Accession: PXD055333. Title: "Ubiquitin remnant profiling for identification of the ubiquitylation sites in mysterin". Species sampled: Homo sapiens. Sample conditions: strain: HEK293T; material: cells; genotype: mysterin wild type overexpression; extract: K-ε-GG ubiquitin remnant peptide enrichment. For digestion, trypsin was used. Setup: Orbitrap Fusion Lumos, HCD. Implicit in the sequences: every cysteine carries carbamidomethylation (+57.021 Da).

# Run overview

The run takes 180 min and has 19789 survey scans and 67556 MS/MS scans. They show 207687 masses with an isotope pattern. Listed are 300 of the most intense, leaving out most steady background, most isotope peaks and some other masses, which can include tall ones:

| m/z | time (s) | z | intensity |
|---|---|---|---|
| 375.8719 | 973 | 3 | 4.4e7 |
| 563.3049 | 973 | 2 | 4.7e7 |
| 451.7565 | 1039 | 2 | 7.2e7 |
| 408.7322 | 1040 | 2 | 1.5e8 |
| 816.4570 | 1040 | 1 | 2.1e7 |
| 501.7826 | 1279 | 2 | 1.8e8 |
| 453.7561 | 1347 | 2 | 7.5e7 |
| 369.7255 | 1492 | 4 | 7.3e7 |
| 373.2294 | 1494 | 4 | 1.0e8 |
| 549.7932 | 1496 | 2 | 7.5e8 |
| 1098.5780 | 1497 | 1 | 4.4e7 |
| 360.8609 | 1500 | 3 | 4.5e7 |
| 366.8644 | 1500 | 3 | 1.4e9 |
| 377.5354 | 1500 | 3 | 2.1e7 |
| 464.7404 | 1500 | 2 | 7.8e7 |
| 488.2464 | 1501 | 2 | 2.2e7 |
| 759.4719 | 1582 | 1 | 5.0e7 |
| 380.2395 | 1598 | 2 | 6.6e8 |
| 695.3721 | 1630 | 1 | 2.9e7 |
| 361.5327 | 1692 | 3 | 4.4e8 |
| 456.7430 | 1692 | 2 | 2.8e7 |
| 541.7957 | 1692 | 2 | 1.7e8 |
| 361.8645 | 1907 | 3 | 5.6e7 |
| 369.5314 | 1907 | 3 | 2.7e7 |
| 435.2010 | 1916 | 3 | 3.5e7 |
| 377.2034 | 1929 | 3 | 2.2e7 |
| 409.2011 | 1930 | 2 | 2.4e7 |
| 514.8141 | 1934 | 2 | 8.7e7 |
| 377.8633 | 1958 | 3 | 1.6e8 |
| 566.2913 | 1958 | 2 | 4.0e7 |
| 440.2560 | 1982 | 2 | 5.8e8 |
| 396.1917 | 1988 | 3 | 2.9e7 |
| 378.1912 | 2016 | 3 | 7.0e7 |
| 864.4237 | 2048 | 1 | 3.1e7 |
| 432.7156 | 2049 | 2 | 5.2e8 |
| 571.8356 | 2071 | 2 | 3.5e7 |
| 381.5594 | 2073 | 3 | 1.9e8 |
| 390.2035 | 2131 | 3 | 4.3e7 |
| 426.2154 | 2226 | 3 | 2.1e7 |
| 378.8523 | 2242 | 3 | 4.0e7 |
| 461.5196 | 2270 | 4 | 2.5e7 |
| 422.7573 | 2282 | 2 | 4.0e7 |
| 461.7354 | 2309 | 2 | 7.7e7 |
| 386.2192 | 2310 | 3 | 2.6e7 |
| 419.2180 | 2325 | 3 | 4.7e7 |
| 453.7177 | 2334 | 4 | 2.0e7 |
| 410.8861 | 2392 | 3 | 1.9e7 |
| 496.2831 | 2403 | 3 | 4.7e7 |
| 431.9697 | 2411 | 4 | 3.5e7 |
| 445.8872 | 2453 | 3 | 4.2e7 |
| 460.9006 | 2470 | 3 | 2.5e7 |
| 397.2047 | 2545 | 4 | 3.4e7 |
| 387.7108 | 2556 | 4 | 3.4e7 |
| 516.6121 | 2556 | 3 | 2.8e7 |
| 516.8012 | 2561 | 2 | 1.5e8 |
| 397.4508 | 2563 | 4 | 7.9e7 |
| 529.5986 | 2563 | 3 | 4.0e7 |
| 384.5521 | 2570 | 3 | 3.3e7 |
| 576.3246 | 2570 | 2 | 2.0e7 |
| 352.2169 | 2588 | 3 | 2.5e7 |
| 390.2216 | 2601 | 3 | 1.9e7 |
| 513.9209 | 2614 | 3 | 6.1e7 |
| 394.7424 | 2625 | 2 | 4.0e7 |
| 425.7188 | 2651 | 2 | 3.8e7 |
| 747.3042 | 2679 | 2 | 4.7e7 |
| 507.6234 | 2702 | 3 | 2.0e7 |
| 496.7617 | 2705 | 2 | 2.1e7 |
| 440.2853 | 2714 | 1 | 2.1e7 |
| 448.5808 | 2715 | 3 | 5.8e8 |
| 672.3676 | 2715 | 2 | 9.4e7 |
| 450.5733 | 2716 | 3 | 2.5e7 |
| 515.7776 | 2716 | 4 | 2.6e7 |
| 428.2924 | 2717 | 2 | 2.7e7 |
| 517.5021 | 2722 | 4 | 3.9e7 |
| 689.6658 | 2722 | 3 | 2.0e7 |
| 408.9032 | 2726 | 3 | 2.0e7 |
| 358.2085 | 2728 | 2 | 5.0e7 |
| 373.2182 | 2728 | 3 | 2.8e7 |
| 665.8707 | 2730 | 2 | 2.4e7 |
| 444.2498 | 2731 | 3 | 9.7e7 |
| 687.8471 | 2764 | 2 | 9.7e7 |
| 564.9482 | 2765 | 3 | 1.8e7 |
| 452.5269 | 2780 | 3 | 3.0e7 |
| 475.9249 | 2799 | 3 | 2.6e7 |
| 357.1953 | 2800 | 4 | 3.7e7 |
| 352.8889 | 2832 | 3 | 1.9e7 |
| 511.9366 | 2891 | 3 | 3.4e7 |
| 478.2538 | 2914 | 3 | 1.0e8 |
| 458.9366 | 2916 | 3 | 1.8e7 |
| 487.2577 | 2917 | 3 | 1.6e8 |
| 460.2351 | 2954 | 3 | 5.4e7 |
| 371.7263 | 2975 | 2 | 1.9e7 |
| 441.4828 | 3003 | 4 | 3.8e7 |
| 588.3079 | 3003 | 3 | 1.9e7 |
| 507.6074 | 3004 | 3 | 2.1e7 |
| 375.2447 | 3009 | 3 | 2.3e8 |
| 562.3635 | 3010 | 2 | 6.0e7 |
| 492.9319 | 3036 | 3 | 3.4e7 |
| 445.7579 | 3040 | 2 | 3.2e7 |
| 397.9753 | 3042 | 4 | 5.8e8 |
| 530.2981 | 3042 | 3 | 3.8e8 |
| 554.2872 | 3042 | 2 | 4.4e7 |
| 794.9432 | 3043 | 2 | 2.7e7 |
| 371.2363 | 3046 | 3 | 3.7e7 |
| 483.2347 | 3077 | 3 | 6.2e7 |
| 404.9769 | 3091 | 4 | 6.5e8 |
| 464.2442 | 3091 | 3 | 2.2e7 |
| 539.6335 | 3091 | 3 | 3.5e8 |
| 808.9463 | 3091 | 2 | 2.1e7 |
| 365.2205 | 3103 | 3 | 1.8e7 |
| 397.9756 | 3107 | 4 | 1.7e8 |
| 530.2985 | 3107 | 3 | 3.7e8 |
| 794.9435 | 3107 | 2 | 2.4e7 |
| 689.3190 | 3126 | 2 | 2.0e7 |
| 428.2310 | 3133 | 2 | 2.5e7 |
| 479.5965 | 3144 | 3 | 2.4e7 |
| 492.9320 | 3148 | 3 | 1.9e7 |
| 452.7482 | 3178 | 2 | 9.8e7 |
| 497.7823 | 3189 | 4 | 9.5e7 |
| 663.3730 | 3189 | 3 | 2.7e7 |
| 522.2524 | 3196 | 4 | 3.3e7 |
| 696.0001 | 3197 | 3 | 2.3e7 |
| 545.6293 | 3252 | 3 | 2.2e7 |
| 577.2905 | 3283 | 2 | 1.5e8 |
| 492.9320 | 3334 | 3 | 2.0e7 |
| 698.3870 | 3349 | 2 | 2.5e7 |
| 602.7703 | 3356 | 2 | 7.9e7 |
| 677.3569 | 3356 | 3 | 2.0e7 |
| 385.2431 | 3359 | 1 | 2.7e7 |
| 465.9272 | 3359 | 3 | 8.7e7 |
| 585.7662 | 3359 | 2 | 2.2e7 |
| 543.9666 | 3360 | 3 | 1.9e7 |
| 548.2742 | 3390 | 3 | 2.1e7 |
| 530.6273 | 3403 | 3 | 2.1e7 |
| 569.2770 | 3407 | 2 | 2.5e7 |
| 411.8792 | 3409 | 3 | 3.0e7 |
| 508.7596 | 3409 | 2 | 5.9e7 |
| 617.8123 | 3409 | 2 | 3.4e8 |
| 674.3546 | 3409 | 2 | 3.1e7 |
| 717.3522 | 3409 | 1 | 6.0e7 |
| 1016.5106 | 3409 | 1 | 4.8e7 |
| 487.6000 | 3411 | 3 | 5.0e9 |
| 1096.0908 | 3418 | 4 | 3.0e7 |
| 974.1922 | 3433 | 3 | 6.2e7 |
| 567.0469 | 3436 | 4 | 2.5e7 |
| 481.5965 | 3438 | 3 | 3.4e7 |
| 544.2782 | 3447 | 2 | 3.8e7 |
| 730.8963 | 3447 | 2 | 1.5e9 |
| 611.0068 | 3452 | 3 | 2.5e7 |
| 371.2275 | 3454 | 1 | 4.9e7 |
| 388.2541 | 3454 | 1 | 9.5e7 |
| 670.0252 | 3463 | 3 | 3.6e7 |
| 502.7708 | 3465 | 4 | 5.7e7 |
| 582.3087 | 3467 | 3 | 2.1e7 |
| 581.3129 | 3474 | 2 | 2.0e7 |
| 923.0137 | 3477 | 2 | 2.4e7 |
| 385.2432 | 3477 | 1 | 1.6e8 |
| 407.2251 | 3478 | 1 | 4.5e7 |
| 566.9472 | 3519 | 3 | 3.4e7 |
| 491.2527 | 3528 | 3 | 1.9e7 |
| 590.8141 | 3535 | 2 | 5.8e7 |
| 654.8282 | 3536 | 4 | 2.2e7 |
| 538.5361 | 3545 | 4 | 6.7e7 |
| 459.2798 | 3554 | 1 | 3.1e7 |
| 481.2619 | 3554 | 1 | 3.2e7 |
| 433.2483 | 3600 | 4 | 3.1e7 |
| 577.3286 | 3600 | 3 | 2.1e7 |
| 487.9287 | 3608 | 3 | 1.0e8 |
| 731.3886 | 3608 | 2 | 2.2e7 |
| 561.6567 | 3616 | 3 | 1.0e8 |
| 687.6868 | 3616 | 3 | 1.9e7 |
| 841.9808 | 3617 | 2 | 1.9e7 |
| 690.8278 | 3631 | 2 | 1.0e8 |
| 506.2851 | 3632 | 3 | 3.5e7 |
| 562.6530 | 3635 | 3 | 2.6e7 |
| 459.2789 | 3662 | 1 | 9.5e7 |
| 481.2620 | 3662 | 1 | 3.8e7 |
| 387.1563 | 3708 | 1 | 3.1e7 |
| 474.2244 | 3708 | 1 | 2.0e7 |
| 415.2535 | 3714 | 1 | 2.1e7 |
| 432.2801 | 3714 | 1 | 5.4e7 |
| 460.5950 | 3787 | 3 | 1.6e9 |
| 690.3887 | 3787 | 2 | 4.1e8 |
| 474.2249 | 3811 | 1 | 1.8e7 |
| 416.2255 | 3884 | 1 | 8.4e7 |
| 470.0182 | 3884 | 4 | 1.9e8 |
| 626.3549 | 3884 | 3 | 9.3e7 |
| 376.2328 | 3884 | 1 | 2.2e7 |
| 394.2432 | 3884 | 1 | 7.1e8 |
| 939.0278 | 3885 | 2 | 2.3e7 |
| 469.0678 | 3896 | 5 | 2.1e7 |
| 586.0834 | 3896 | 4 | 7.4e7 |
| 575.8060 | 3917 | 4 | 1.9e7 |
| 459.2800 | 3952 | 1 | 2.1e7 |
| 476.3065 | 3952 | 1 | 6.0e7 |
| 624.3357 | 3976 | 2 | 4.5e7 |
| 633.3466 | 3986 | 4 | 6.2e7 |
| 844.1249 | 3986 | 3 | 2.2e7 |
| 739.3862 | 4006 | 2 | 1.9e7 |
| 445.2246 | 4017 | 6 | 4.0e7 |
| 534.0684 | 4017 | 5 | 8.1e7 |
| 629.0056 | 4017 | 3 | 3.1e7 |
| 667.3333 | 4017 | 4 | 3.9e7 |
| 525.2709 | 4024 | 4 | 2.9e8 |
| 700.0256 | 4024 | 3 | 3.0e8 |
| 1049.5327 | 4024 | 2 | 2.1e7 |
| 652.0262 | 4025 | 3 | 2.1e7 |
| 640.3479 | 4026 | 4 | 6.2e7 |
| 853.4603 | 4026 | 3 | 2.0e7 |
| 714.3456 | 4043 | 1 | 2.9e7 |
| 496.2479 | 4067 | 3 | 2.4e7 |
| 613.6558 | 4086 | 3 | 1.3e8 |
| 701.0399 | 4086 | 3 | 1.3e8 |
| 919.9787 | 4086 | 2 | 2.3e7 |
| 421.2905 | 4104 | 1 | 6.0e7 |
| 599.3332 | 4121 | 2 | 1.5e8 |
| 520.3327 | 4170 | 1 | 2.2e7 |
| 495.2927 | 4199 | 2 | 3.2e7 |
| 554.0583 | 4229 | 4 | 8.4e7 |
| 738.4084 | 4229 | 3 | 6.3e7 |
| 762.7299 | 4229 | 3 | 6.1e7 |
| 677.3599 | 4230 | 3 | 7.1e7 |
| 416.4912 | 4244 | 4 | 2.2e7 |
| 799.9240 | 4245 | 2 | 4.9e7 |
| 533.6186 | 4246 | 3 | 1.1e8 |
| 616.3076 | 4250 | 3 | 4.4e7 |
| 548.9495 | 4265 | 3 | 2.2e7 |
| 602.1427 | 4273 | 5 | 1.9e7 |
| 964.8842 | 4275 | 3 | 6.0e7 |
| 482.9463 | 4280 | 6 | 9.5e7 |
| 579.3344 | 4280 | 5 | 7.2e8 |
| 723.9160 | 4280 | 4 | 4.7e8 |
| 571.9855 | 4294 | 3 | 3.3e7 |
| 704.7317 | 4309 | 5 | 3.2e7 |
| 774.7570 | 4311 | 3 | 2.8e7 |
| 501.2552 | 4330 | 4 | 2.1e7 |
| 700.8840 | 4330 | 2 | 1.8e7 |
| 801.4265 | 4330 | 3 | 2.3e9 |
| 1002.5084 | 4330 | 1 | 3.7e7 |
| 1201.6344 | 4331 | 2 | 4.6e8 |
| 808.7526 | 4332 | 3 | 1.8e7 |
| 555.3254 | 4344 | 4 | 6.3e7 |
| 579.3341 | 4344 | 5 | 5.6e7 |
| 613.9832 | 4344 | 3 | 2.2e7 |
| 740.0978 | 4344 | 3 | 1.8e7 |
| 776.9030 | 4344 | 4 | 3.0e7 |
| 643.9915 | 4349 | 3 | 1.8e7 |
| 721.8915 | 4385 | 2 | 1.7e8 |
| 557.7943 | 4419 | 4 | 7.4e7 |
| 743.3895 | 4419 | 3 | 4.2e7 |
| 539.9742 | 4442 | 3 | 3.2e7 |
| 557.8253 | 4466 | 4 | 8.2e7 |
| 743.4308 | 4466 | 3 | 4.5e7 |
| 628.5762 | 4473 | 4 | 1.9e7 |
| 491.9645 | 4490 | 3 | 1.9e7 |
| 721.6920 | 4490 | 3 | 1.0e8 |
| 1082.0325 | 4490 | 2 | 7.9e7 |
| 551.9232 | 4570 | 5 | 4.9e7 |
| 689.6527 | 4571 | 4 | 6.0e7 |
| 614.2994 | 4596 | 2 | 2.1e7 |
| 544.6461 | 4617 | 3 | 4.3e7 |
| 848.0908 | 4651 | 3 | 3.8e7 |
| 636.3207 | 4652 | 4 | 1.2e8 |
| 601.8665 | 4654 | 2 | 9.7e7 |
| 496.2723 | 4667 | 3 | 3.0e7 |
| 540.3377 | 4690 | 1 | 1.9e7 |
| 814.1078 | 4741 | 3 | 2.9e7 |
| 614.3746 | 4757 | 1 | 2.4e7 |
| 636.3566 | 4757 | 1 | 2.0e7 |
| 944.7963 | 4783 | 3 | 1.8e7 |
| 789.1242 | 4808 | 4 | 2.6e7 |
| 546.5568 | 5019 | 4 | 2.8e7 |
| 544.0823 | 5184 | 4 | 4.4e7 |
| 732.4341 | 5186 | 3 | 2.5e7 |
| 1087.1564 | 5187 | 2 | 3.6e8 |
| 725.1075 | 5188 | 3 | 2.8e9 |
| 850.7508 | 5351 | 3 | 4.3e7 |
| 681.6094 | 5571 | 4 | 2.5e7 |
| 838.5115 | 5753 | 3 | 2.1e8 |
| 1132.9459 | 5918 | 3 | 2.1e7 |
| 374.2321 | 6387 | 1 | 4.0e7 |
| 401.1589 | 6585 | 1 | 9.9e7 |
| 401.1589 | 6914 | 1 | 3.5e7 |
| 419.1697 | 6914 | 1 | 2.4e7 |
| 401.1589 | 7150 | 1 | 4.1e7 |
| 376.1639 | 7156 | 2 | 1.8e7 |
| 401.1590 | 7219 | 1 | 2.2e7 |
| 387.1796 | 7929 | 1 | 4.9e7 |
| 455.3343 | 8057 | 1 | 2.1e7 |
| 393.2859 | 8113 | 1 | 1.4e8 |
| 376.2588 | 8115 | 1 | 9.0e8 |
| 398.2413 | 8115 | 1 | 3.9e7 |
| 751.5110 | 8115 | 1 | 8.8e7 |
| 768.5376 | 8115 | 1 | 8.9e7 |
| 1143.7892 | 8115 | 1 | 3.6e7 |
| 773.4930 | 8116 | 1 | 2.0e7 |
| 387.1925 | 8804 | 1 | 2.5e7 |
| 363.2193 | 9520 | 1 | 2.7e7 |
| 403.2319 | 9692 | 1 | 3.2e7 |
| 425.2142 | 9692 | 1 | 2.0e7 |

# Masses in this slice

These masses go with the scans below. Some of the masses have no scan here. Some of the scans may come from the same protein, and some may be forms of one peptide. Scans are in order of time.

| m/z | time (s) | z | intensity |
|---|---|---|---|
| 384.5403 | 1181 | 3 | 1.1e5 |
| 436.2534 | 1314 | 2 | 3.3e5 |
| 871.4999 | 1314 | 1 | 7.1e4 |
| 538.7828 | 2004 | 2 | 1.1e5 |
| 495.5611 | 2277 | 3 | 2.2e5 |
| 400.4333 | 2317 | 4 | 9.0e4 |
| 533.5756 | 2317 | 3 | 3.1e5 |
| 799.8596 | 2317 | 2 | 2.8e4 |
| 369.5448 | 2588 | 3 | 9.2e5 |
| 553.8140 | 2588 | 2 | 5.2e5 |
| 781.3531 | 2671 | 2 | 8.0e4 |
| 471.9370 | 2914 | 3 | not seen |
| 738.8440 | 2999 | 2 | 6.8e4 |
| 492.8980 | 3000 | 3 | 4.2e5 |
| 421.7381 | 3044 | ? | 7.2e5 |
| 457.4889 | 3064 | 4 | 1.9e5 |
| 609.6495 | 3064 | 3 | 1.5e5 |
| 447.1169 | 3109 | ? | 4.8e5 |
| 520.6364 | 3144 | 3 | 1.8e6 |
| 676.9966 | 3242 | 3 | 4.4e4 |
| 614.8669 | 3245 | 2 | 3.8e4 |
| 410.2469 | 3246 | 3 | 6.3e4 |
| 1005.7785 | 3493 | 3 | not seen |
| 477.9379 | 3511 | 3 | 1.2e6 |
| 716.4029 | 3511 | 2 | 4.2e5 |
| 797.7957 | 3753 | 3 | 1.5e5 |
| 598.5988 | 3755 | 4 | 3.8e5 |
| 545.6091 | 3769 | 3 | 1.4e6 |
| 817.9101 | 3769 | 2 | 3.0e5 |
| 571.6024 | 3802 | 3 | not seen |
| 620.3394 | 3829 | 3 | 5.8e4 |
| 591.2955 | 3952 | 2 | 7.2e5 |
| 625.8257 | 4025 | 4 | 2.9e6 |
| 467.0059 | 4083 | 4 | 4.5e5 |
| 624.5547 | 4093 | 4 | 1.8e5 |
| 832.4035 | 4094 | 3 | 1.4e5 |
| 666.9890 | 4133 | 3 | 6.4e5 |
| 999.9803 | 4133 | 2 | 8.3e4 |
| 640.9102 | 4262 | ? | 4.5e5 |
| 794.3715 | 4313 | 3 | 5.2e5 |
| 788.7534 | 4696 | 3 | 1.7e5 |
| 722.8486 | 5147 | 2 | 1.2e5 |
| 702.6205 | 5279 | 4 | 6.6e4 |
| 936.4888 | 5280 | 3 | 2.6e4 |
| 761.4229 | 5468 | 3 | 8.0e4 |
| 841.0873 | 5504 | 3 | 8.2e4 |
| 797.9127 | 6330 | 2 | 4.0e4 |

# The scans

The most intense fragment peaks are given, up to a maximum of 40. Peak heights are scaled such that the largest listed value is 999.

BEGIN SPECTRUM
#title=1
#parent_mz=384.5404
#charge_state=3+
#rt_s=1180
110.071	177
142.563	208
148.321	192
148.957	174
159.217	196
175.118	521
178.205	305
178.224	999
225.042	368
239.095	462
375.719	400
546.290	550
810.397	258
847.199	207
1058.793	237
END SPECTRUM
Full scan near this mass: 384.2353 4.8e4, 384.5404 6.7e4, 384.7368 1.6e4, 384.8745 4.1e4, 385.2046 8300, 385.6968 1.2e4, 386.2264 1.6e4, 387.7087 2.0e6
Proposed sequence: VK(+114.04)YTPHHR
Confidence in the match: 0.65
Runners-up: something else (confidence 0.35)
Explained peaks:
ion	m/z
immonium H	110.071
y1	175.118
y4	546.290
y6	810.397

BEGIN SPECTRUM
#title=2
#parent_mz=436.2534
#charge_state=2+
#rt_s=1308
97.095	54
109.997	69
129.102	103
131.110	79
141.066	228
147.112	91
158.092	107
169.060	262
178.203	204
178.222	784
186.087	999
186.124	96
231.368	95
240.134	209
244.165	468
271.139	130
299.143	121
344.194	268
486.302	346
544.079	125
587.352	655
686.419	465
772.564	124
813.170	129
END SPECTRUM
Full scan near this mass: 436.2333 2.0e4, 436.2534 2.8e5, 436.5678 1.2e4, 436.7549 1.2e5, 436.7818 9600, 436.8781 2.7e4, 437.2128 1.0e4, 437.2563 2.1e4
Proposed sequence: ANVTK(+114.04)PK
Confidence in the match: 0.99
Explained peaks:
ion	m/z
y1-H2O	129.102
y1	147.112
a2	158.092
b2-NH3	169.060
b2	186.087
y2	244.165
int. TK(+114.04)	344.194
y3	486.302
y4	587.352
y5	686.419

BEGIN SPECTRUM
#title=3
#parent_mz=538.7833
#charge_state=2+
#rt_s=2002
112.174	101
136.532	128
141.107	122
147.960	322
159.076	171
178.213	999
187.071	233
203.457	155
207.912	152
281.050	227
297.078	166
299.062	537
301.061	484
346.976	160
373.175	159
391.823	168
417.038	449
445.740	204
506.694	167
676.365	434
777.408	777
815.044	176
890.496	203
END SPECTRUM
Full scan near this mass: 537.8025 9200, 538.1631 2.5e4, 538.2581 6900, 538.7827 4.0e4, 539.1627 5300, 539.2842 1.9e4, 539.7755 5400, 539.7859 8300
Proposed sequence: DALTAEK(+114.04)SK
Confidence in the match: 0.70
Runners-up: DALTAEKSK(+114.04) (confidence 0.20)
Explained peaks for the leading candidate:
ion	m/z
a2	159.076
b2	187.071
y5	676.365
y6	777.408
y7	890.496

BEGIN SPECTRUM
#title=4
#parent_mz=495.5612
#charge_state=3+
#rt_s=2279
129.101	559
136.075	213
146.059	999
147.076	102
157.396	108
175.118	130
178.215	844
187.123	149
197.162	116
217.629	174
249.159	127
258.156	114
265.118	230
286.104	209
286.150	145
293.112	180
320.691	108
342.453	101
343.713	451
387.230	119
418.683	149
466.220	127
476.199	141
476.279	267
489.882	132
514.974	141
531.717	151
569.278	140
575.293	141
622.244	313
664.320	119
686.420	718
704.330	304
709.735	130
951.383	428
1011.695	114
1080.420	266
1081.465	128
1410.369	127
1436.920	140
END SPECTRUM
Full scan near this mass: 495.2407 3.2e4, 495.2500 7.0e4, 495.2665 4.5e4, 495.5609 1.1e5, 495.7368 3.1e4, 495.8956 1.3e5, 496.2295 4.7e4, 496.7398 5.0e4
Proposed sequence: KIYEDGDDDMKR
Confidence in the match: 0.99
Explained peaks:
ion	m/z
immonium Y	136.075
y1	175.118
y3++	217.629
y7++	418.683
y8++	476.199
precursor-NH3+++	489.882
y9-H2O++	531.717
y10++	622.244
y5	664.320
y8	951.383
y9	1080.420

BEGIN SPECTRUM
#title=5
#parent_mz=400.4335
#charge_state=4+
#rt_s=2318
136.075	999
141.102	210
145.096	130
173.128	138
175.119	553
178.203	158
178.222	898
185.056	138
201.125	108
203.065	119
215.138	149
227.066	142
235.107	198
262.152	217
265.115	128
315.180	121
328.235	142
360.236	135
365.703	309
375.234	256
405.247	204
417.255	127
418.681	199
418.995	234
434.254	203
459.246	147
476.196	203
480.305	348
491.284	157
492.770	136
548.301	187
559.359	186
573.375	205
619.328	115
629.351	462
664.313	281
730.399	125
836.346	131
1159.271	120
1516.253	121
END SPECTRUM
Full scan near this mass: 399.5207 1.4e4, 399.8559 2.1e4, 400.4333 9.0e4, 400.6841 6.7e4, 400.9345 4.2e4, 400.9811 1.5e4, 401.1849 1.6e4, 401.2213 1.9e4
Against scan 4, the neutral mass is about 114.04 Da heavier. The peaks in common include that scan's y1, y5, y7++ and y8++.
Proposed sequence: K(+114.04)IYEDGDDDMKR
Confidence in the match: 0.90
Explained peaks:
ion	m/z
immonium Y	136.075
y1	175.119
a2	328.235
y7++	418.681
y3	434.254
y8++	476.196
y5	664.313
y7	836.346

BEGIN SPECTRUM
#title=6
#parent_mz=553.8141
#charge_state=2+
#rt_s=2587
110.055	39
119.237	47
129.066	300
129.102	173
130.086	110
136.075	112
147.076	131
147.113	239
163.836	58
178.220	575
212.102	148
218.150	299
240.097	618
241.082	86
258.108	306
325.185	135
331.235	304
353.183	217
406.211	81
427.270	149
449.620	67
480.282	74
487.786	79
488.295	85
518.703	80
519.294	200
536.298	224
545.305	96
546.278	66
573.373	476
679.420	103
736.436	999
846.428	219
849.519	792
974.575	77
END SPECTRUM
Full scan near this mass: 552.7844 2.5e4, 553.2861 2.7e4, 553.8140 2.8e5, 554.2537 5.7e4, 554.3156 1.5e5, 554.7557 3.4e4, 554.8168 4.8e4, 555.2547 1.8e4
Proposed sequence: EQIYK(+114.04)LAK
Confidence in the match: 0.99
Explained peaks:
ion	m/z
y1-H2O	129.102
y1-NH3	130.086
immonium Y	136.075
y1	147.113
y2	218.150
b2-H2O	240.097
b2-NH3	241.082
b2	258.108
y3	331.235
b3-H2O	353.183
int. YK(+114.04)	406.211
int. IYK(+114.04)	519.294
precursor-NH3++	545.305
y4	573.373
y5	736.436
y6	849.519

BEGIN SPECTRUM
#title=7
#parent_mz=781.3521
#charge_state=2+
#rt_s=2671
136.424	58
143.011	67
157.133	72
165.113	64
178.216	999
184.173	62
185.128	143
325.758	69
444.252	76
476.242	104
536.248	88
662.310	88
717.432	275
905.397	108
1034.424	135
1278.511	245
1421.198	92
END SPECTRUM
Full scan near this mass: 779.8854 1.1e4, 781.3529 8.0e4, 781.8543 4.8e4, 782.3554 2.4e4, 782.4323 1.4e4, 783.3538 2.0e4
Proposed sequence: LAVDEEENADNNTK
Confidence in the match: 0.90
Explained peaks:
ion	m/z
a2	157.133
b2	185.128
y4	476.242
y6	662.310
y8	905.397
y9	1034.424
y11	1278.511

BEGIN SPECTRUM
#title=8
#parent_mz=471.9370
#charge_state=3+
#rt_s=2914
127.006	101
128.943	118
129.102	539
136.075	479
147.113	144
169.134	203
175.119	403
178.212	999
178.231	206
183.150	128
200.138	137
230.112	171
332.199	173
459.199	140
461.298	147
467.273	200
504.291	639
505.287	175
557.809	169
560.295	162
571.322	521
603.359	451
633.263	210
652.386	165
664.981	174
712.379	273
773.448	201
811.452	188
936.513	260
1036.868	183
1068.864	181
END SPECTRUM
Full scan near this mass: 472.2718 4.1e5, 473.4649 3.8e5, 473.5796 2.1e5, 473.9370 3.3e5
Proposed sequence: LNLHYAVVSK(+114.04)R
Confidence in the match: 0.99
Explained peaks:
ion	m/z
immonium Y	136.075
y1	175.119
a2	200.138
y3	504.291
y4	603.359
b6	712.379
y6	773.448
b7	811.452
y7	936.513

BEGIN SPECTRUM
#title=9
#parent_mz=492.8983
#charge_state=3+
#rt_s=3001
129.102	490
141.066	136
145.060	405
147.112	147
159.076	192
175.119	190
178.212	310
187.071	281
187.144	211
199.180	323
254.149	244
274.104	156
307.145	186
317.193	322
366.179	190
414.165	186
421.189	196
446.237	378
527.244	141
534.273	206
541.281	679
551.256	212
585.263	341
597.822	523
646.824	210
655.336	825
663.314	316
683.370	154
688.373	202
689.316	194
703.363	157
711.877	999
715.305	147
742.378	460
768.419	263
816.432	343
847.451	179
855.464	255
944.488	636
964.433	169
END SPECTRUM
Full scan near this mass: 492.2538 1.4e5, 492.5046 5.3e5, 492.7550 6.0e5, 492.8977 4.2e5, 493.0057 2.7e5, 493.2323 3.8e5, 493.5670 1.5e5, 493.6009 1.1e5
Proposed sequence: VFEHDSVELNCK
Confidence in the match: 0.90
Explained peaks:
ion	m/z
y1-H2O	129.102
y1	147.112
y2	307.145
y3	421.189
y4	534.273
y9++	551.256
y5	663.314
y11++	689.316
b6	715.305
y8	964.433

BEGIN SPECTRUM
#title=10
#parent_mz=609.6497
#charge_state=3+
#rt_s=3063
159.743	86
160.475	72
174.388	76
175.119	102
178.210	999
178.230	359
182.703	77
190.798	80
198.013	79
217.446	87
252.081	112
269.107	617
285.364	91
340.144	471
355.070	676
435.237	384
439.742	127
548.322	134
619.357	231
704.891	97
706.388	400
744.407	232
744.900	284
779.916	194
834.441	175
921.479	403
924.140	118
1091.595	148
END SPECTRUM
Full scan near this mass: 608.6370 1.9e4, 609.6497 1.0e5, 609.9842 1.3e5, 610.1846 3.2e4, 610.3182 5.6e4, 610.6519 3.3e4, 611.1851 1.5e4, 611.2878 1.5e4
Proposed sequence: MHAPGK(+114.04)GLSQSALPYR
Confidence in the match: 0.99
Explained peaks:
ion	m/z
y1	175.119
b2	269.107
b3	340.144
y3	435.237
y4	548.322
y5	619.357
y6	706.388
y13++	744.407
y14++	779.916
y7	834.441
y8	921.479
y10	1091.595

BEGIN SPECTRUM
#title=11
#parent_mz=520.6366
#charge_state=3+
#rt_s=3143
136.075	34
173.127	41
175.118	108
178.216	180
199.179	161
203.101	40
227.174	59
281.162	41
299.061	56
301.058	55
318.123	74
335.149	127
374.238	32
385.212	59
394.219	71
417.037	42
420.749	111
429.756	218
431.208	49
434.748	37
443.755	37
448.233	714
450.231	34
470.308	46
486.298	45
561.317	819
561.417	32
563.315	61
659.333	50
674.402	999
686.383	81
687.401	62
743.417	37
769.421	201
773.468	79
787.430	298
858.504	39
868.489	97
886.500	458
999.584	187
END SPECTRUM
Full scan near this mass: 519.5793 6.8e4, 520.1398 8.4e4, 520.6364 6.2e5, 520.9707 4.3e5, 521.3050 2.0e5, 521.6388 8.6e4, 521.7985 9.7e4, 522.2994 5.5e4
Proposed sequence: KVK(+114.04)TDTVLILCR
Confidence in the match: 0.70
Runners-up: K(+114.04)VKTDTVLILCR (confidence 0.25)
Explained peaks for the leading candidate:
ion	m/z
y1	175.118
int. LI-CO	199.179
int. LI	227.174
y4++	281.162
y2-NH3	318.123
y2	335.149
b6-H2O++	385.212
b6++	394.219
y3-NH3	431.208
b7-H2O++	434.748
b7++	443.755
y3	448.233
b3	470.308
y4	561.317
y5	674.402
b5	686.383
b6-H2O	769.421
y6	773.468
b6	787.430
a7	858.504
b7-H2O	868.489
b7	886.500
b8	999.584

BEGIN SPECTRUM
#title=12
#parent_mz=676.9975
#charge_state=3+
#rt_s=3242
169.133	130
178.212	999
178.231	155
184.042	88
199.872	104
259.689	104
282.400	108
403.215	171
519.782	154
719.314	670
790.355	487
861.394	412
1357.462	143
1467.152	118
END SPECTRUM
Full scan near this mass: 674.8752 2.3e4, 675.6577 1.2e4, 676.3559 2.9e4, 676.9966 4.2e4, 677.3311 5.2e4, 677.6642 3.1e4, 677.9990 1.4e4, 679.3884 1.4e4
Proposed sequence: YK(+114.04)HALPVGGMAAGSGDMPR
Confidence in the match: 0.60
Runners-up: something else (confidence 0.40)
Explained peaks:
ion	m/z
y3	403.215
y7	719.314
y8	790.355
y9	861.394

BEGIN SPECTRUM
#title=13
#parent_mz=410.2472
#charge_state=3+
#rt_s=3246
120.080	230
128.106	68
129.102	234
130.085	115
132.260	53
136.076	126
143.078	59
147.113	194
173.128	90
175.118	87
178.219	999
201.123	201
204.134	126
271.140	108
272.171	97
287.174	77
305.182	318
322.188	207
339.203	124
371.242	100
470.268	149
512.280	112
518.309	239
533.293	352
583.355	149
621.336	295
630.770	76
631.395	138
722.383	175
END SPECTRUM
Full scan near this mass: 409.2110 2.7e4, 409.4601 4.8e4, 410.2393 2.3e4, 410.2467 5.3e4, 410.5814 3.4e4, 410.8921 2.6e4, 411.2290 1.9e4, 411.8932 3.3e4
Proposed sequence: VK(+114.04)QLIDITGK
Confidence in the match: 0.99
Explained peaks:
ion	m/z
y1-H2O	129.102
y1-NH3	130.085
y1	147.113
y4-NH3++	201.123
y2	204.134
y3-H2O	287.174
y3	305.182
b3	470.268
y5	533.293
b4	583.355

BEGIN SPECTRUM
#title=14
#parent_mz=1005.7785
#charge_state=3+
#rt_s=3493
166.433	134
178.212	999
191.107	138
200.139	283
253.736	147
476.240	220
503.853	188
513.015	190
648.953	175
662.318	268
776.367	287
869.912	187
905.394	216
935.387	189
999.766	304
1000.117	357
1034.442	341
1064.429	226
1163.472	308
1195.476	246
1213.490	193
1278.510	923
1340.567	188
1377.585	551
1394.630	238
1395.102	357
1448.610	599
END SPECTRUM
Compared with scan 7, the neutral mass is about 1453.62 Da heavier. Recurring here: scan 7's y4, y6, y8, y9 and y11.
Proposed sequence: QVDGDNSHVEMK(+114.04)LAVDEEENADNNTK
Confidence in the match: 0.90
Explained peaks:
ion	m/z
a2	200.139
y4	476.240
y6	662.318
y7	776.367
y8	905.394
b9-NH3	935.387
precursor-H2O+++	999.766
precursor-NH3+++	1000.117
y9	1034.442
b10-NH3	1064.429
y10	1163.472
b11-NH3	1195.476
y11	1278.510
y12	1377.585
y13	1448.610

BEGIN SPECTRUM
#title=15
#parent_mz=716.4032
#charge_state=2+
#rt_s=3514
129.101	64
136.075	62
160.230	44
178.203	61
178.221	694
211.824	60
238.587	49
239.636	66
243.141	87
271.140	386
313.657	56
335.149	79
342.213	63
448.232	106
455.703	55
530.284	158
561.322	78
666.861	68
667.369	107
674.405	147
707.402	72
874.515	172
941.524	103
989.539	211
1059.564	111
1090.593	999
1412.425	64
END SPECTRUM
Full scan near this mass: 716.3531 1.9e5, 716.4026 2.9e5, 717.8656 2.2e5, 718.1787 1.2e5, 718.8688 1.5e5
Proposed sequence: VK(+114.04)TDTVLILCR
Confidence in the match: 0.99
Explained peaks:
ion	m/z
y2	335.149
b2	342.213
y3	448.232
y4	561.322
y10++	666.861
y5	674.405
precursor-H2O++	707.402
y7	874.515
y8	989.539
y9	1090.593

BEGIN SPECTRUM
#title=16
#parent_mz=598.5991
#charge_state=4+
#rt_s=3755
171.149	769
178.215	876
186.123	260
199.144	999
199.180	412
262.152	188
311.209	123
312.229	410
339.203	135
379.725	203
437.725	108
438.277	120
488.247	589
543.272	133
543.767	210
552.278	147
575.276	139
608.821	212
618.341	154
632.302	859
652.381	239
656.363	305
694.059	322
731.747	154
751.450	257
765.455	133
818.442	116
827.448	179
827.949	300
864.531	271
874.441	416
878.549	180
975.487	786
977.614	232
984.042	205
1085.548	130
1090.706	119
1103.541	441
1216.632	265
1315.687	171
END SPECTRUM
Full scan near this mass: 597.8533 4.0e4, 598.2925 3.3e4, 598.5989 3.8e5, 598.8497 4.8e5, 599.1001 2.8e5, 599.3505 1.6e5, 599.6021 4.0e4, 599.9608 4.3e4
Proposed sequence: VVIIGAGKPAAVVLQTK(+114.04)GSPESR
Confidence in the match: 0.99
Explained peaks:
ion	m/z
a2	171.149
int. GK	186.123
b2	199.144
y2	262.152
b3	312.229
int. PAAV	339.203
y7++	437.725
y4	488.247
y9-H2O++	543.272
y9-NH3++	543.767
y9++	552.278
y5	575.276
y10++	608.821
y6	632.302
y19+++	656.363
y20+++	694.059
y21+++	731.747
y15-H2O++	818.442
y15++	827.448
y15++ isotope	827.949
y7	874.441
y8	975.487
b11	977.614
y19++	984.042
y9-H2O	1085.548
y9	1103.541
y10	1216.632
y11	1315.687

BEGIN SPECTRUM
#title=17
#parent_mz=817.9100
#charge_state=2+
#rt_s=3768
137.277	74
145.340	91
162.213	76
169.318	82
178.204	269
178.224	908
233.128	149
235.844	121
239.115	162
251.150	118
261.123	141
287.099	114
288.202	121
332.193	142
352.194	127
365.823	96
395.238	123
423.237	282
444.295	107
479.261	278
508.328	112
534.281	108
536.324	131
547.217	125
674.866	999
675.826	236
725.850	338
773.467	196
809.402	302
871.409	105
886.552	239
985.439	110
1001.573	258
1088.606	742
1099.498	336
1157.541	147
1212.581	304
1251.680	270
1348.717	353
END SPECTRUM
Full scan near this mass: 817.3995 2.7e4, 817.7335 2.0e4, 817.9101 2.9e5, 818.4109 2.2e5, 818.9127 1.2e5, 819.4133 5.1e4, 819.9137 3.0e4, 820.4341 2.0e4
Proposed sequence: GGGDPYSDLSK(+114.04)GVLR
Confidence in the match: 0.99
Explained peaks:
ion	m/z
int. PY-CO	233.128
int. PY	261.123
b4	287.099
y2	288.202
y4	444.295
b6	547.217
y11++	674.866
y6	773.467
precursor-NH3++	809.402
y7	886.552
y8	1001.573
y9	1088.606
y10	1251.680
y11	1348.717

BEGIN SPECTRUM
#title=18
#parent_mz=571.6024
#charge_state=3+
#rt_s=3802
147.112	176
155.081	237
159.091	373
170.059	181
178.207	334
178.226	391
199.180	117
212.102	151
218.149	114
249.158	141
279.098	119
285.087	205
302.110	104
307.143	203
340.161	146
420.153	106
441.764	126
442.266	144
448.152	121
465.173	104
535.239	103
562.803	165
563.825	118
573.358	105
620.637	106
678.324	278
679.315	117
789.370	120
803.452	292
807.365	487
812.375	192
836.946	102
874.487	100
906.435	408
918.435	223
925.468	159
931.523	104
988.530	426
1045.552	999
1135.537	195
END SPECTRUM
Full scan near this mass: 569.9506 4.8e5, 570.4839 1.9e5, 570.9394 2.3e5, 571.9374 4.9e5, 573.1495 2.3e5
Proposed sequence: WDYLTQVEK(+114.04)ECK
Confidence in the match: 0.99
Explained peaks:
ion	m/z
y1	147.112
immonium W	159.091
b2	302.110
y2	307.143
int. LTQV	442.266
b3	465.173
y4	678.324
b5	679.315
b6	807.365
b7	906.435
y8	1135.537

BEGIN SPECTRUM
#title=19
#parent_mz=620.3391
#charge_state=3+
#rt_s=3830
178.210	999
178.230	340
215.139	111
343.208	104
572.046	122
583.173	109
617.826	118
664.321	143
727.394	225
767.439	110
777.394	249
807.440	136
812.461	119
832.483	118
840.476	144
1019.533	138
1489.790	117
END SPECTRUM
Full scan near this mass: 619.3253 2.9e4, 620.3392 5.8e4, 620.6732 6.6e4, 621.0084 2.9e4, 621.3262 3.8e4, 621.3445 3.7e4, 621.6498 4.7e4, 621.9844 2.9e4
Proposed sequence: RSVPTWLK(+114.04)LTSDDVK
Confidence in the match: 0.90
Explained peaks:
ion	m/z
b3	343.208
y6	664.321
b6	727.394
y7	777.394
b7	840.476
y8	1019.533

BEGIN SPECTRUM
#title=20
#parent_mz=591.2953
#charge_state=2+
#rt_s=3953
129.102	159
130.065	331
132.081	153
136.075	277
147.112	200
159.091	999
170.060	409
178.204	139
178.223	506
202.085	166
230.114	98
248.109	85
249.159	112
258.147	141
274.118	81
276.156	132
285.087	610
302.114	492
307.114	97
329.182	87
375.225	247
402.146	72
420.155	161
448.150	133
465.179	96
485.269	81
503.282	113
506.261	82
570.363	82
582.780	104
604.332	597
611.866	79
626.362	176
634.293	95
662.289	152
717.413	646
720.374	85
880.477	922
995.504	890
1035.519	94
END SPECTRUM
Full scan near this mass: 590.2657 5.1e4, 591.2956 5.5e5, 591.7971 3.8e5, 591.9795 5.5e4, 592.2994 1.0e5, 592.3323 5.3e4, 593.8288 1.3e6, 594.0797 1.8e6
Compared with scan 18, this peptide measures about 531.21 Da lighter. The peaks in common include scan 18's b2, b3 and y1. Moved by the same mass: that scan's y8 to 604.332 (y5 here).
Proposed sequence: WDYLTQVEK
Confidence in the match: 0.99
Explained peaks:
ion	m/z
y1-H2O	129.102
immonium Y	136.075
y1	147.112
immonium W	159.091
int. TQ	230.114
y2-H2O	258.147
a2	274.118
y2	276.156
b2	302.114
int. TQV	329.182
y3	375.225
b3	465.179
y4-H2O	485.269
y4	503.282
int. YLTQ	506.261
precursor-NH3++	582.780
y5	604.332
y6	717.413
y7	880.477
y8	995.504

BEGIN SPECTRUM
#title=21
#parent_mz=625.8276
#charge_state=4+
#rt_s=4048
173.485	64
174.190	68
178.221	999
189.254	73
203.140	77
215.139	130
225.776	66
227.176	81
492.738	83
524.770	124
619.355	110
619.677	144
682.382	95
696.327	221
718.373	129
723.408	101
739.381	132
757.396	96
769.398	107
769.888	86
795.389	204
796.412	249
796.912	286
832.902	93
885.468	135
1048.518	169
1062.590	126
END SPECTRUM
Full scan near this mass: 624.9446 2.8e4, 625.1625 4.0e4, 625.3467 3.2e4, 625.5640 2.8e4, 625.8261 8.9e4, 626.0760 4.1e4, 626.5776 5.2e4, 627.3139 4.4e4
Proposed sequence: no peptide assigned

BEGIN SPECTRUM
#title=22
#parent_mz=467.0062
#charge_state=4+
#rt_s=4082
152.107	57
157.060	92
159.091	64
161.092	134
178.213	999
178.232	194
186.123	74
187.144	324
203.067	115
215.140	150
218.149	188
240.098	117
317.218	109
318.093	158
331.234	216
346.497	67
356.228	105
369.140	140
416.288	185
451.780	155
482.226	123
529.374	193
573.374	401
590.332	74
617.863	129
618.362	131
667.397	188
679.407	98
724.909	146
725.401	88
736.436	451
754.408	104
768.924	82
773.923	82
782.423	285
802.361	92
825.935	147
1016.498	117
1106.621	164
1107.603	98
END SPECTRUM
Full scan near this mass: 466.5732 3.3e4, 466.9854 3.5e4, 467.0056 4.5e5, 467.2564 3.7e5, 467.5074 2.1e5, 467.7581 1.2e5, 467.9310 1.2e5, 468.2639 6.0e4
Relative to scan 6, the neutral mass is about 758.38 Da heavier. The peaks in common include scan 6's y2, y3, y4 and y5. Shifted by that mass: scan 6's b2 to 1016.498 (b9 here).
Proposed sequence: LTSDDVKEQIYK(+114.04)LAK
Confidence in the match: 0.99
Explained peaks:
ion	m/z
a2	187.144
int. SD	203.067
b2	215.140
y2	218.149
int. SDD	318.093
y3	331.234
int. K(+114.04)L	356.228
y4	573.374
int. YK(+114.04)LA	590.332
y9++	617.863
y9++ isotope	618.362
y10++	667.397
y11++	724.909
y5	736.436
y12++	782.423
y13++	825.935
b9	1016.498
y8	1106.621

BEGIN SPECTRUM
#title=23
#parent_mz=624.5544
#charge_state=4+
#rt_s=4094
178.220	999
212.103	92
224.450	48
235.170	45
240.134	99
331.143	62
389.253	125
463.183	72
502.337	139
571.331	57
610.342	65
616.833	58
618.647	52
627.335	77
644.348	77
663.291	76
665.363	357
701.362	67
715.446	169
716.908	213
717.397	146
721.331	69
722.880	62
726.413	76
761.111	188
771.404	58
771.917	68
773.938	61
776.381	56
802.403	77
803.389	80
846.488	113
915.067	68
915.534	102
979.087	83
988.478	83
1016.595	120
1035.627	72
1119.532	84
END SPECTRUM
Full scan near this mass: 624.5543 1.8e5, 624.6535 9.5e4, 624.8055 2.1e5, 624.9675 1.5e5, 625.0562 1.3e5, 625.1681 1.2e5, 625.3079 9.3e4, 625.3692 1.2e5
Proposed sequence: EKPSYDTETDPSEGLMNVLK(+114.04)K
Confidence in the match: 0.90
Explained peaks:
ion	m/z
b2-H2O	240.134
y2	389.253
int. PSYD	463.183
y3	502.337
y10++	616.833
y11++	665.363
y5	715.446
y12++	722.880
y6	846.488
y8	1016.595
y19++	1119.532

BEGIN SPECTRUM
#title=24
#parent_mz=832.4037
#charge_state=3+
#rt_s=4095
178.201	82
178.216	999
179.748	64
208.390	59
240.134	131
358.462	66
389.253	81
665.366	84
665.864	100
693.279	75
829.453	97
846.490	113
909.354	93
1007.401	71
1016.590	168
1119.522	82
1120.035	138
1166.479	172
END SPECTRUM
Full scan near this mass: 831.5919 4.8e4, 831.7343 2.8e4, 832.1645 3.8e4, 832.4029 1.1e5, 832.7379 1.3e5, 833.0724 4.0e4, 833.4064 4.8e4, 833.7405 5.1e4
The same neutral mass as scan 23, in a different charge state and at about the same time. Recurring here: that scan's y2, y6, y8, y11++ and y19++.
Proposed sequence: EKPSYDTETDPSEGLMNVLK(+114.04)K
Confidence in the match: 0.90
Explained peaks:
ion	m/z
b2-H2O	240.134
y2	389.253
y11++	665.366
y11++ isotope	665.864
y6-NH3	829.453
y6	846.490
y8	1016.590
y19++	1119.522
b10	1166.479

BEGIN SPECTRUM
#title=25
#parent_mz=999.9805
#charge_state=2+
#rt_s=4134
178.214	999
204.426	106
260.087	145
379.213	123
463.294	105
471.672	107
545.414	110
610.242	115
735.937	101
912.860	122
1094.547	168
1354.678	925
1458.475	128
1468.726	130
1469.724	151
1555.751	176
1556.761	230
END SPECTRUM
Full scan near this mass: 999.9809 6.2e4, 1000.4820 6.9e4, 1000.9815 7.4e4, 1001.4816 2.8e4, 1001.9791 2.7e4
Proposed sequence: DGSLASNPYSGDLTK(+114.04)FGR
Confidence in the match: 0.90
Explained peaks:
ion	m/z
b3	260.087
y3	379.213
y9	1094.547
y11	1354.678
y12	1468.726
y12 isotope	1469.724
y13	1555.751
y13 isotope	1556.761

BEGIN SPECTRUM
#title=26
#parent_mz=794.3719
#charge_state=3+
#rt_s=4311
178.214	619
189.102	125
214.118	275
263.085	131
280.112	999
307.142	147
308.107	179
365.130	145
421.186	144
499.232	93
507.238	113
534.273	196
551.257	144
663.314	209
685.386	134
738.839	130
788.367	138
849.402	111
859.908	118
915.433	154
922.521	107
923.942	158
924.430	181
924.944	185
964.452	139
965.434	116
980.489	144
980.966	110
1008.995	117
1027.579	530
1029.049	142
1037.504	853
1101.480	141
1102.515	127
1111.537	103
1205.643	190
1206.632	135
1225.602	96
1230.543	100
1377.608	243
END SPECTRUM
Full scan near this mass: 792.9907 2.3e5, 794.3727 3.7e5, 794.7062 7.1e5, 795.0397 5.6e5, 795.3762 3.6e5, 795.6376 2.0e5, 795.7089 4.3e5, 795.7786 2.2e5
Relative to scan 9, the neutral mass is about 904.42 Da heavier. The peaks in common include scan 9's y2, y3, y4, y5, y8 and y9++.
Proposed sequence: CFGGLQK(+114.04)VFEHDSVELNCK
Confidence in the match: 0.99
Explained peaks:
ion	m/z
a2	280.112
y2	307.142
b2	308.107
b3	365.130
y3	421.186
y4	534.273
y9++	551.257
y5	663.314
y12++	738.839
precursor-H2O+++	788.367
y7	849.402
b14++	859.908
b15-H2O++	915.433
y14++	923.942
b15++	924.430
y8	964.452
y15++	980.489
b16++	980.966
y16++	1008.995
y17++	1037.504
y9	1101.480
y18-NH3++	1102.515
y10	1230.543
y11	1377.608

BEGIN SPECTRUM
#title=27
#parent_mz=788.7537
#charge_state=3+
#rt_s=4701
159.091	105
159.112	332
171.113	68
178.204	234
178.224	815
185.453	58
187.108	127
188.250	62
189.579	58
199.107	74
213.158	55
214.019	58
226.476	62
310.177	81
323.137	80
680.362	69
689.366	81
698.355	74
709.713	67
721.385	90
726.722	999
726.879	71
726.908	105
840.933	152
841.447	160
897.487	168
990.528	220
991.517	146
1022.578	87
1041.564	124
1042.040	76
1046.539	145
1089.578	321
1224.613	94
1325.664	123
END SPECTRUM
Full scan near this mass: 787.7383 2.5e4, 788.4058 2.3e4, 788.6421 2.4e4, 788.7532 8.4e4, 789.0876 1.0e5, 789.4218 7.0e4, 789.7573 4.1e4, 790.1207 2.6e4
Proposed sequence: SVPTWLK(+114.04)LTSDDVKEQIYK
Confidence in the match: 0.90
Explained peaks:
ion	m/z
immonium W	159.091
a2	159.112
b2	187.108
y2	310.177
y5	680.362
y17+++	726.722
y14++	897.487
y15++	990.528
b8-NH3	1022.578
y17++	1089.578
y10	1224.613
y11	1325.664

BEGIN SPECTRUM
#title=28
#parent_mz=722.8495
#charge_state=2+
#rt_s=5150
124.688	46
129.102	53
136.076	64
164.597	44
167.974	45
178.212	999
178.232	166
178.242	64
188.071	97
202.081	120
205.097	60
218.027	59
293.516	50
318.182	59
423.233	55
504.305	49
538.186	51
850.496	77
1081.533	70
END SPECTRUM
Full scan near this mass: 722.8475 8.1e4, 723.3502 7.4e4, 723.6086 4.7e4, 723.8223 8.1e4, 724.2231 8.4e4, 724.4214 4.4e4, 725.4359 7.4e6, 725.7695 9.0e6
Proposed sequence: unidentified

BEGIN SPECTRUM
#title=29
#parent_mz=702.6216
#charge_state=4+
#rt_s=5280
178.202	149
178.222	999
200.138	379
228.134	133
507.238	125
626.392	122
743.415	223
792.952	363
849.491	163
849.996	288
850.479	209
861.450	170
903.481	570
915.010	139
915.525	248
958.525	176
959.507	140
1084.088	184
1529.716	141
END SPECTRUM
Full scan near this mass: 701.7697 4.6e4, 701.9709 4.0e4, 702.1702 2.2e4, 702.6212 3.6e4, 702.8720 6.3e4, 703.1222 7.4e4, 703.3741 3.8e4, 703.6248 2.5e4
Proposed sequence: NLN(+0.98)GK(+114.04)SYSMIVNNLLKPISVEGSSK
Confidence in the match: 0.85
Runners-up: something else (confidence 0.15)
Explained peaks:
ion	m/z
a2	200.138
b2	228.134
y5	507.238
y14++	743.415
y15++	792.952
y16++	849.491
y16++ isotope	849.996
y9	903.481
y17++	915.010
y18++	958.525

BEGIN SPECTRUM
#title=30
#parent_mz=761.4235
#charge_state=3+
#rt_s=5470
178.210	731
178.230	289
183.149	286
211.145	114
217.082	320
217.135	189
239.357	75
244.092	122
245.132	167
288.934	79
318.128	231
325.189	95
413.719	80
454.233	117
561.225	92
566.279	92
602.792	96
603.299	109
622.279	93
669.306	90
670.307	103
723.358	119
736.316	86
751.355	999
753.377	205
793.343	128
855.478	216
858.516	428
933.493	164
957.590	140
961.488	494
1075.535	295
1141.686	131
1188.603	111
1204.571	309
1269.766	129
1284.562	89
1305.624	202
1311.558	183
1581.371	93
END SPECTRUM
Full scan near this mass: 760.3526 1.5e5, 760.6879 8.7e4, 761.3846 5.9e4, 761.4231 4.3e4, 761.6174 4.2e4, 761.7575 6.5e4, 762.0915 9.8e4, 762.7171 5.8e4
Proposed sequence: IMLNTPEDVQALVSGK(+114.04)LALR
Confidence in the match: 0.90
Explained peaks:
ion	m/z
a2	217.135
b2	245.132
y15++	855.478
y7	858.516
y8	957.590
y11	1269.766

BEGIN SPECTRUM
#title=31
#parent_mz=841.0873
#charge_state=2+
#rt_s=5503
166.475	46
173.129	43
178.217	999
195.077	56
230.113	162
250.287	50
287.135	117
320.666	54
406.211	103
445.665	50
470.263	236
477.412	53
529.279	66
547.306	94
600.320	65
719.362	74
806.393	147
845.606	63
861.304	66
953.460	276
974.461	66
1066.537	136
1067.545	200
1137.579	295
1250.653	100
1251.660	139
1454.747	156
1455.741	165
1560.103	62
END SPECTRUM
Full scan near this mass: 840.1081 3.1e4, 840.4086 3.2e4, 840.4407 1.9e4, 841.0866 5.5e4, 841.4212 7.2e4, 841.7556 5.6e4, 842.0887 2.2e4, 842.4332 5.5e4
Proposed sequence: no peptide assigned

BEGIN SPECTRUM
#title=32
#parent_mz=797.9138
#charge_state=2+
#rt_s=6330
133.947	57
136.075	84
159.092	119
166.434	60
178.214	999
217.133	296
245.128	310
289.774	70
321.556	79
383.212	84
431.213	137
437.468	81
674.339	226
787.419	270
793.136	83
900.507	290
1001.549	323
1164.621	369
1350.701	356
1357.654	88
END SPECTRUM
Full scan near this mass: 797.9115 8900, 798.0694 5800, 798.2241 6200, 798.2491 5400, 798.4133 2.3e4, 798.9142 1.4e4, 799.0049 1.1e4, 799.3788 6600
Proposed sequence: PFWYTLLYQAHR
Confidence in the match: 0.99
Explained peaks:
ion	m/z
immonium Y	136.075
immonium W	159.092
a2	217.133
b2	245.128
y3	383.212
b3	431.213
y5	674.339
y6	787.419
y7	900.507
y8	1001.549
y9	1164.621
y10	1350.701

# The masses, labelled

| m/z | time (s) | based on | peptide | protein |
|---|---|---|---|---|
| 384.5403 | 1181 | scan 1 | VK(+114.04)YTPHHR (uncertain) | QARS1, if the peptide is right |
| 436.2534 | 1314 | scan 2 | ANVTK(+114.04)PK | TFRC |
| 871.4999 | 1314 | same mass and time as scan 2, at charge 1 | ANVTK(+114.04)PK | TFRC |
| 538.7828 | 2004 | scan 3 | DALTAEK(+114.04)SK (site uncertain) | CACYBP |
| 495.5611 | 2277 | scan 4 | KIYEDGDDDMKR | CACYBP |
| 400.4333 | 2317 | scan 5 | K(+114.04)IYEDGDDDMKR | CACYBP |
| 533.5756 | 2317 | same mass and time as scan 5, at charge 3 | K(+114.04)IYEDGDDDMKR | CACYBP |
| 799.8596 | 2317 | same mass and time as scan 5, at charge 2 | K(+114.04)IYEDGDDDMKR | CACYBP |
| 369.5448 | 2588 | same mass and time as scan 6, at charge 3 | EQIYK(+114.04)LAK | RPS13 |
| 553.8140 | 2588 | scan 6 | EQIYK(+114.04)LAK | RPS13 |
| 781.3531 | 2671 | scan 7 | LAVDEEENADNNTK | TFRC |
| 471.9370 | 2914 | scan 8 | LNLHYAVVSK(+114.04)R | QARS1 |
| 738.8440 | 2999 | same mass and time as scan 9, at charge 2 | VFEHDSVELNCK | ESD |
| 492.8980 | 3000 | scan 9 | VFEHDSVELNCK | ESD |
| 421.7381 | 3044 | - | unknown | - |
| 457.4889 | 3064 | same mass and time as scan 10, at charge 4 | MHAPGK(+114.04)GLSQSALPYR | RPS13 |
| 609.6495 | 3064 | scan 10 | MHAPGK(+114.04)GLSQSALPYR | RPS13 |
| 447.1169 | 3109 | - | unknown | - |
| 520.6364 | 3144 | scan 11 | KVK(+114.04)TDTVLILCR (site uncertain) | CACYBP |
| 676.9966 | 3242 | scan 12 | YK(+114.04)HALPVGGMAAGSGDMPR (uncertain) | TCP11L1, if the peptide is right |
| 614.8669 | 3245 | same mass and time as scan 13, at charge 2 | VK(+114.04)QLIDITGK | UBAP2L |
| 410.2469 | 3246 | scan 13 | VK(+114.04)QLIDITGK | UBAP2L |
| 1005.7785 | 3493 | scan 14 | QVDGDNSHVEMK(+114.04)LAVDEEENADNNTK | TFRC |
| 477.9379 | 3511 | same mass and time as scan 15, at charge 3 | VK(+114.04)TDTVLILCR | CACYBP |
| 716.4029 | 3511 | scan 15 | VK(+114.04)TDTVLILCR | CACYBP |
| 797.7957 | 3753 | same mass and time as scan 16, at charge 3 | VVIIGAGKPAAVVLQTK(+114.04)GSPESR | GANAB |
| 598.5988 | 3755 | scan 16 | VVIIGAGKPAAVVLQTK(+114.04)GSPESR | GANAB |
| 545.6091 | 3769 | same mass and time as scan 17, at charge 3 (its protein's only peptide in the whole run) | GGGDPYSDLSK(+114.04)GVLR | CNNM3 (rests on one peptide) |
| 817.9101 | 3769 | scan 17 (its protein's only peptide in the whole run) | GGGDPYSDLSK(+114.04)GVLR | CNNM3 (rests on one peptide) |
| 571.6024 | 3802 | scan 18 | WDYLTQVEK(+114.04)ECK | CACYBP |
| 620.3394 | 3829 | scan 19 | RSVPTWLK(+114.04)LTSDDVK | RPS13 |
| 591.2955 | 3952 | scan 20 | WDYLTQVEK | CACYBP |
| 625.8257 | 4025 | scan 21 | unknown | - |
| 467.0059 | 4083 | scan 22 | LTSDDVKEQIYK(+114.04)LAK | RPS13 |
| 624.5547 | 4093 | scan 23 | EKPSYDTETDPSEGLMNVLK(+114.04)K | CACYBP |
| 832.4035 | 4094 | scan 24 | EKPSYDTETDPSEGLMNVLK(+114.04)K | CACYBP |
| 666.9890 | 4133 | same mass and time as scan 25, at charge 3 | DGSLASNPYSGDLTK(+114.04)FGR | UBAP2L |
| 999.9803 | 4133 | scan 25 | DGSLASNPYSGDLTK(+114.04)FGR | UBAP2L |
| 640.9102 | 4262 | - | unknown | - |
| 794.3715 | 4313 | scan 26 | CFGGLQK(+114.04)VFEHDSVELNCK | ESD |
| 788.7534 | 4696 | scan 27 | SVPTWLK(+114.04)LTSDDVKEQIYK | RPS13 |
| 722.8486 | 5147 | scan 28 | unknown | - |
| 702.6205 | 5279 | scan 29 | NLN(+0.98)GK(+114.04)SYSMIVNNLLKPISVEGSSK | CACYBP |
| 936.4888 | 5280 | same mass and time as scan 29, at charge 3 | NLN(+0.98)GK(+114.04)SYSMIVNNLLKPISVEGSSK | CACYBP |
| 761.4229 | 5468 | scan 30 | IMLNTPEDVQALVSGK(+114.04)LALR | PSMD11 |
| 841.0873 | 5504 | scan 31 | unknown | - |
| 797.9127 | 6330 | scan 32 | PFWYTLLYQAHR | GANAB |

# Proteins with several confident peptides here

- Scans 2, 7 and 14: 3 peptides of Transferrin receptor protein 1 (TFRC, P02786). These scans cover residues 28-60 of its 760 residues.
- Scans 3, 4, 5, 11, 15, 18, 20, 23, 24 and 29: 8 peptides of Calcyclin-binding protein (CACYBP, Q9HB71). These scans cover residues 27-35, 119-155, 163-174 and 177-208 of its 228 residues.
- Scans 6, 10, 19, 22 and 27: 5 peptides of Small ribosomal subunit protein uS15 (RPS13, P62277). These scans cover residues 4-42 of its 151 residues.
- Scans 9 and 26: 2 peptides of S-formylglutathione hydrolase (ESD, P10768). These scans cover residues 11-29 of its 282 residues.
- Scans 13 and 25: 2 peptides of Ubiquitin-associated protein 2-like (UBAP2L, Q14157). These scans cover residues 54-63 and 850-867 of its 1087 residues.
- Scans 16 and 32: 2 peptides of Neutral alpha-glucosidase AB (GANAB, Q14697). These scans cover residues 709-720 and 892-914 of its 944 residues.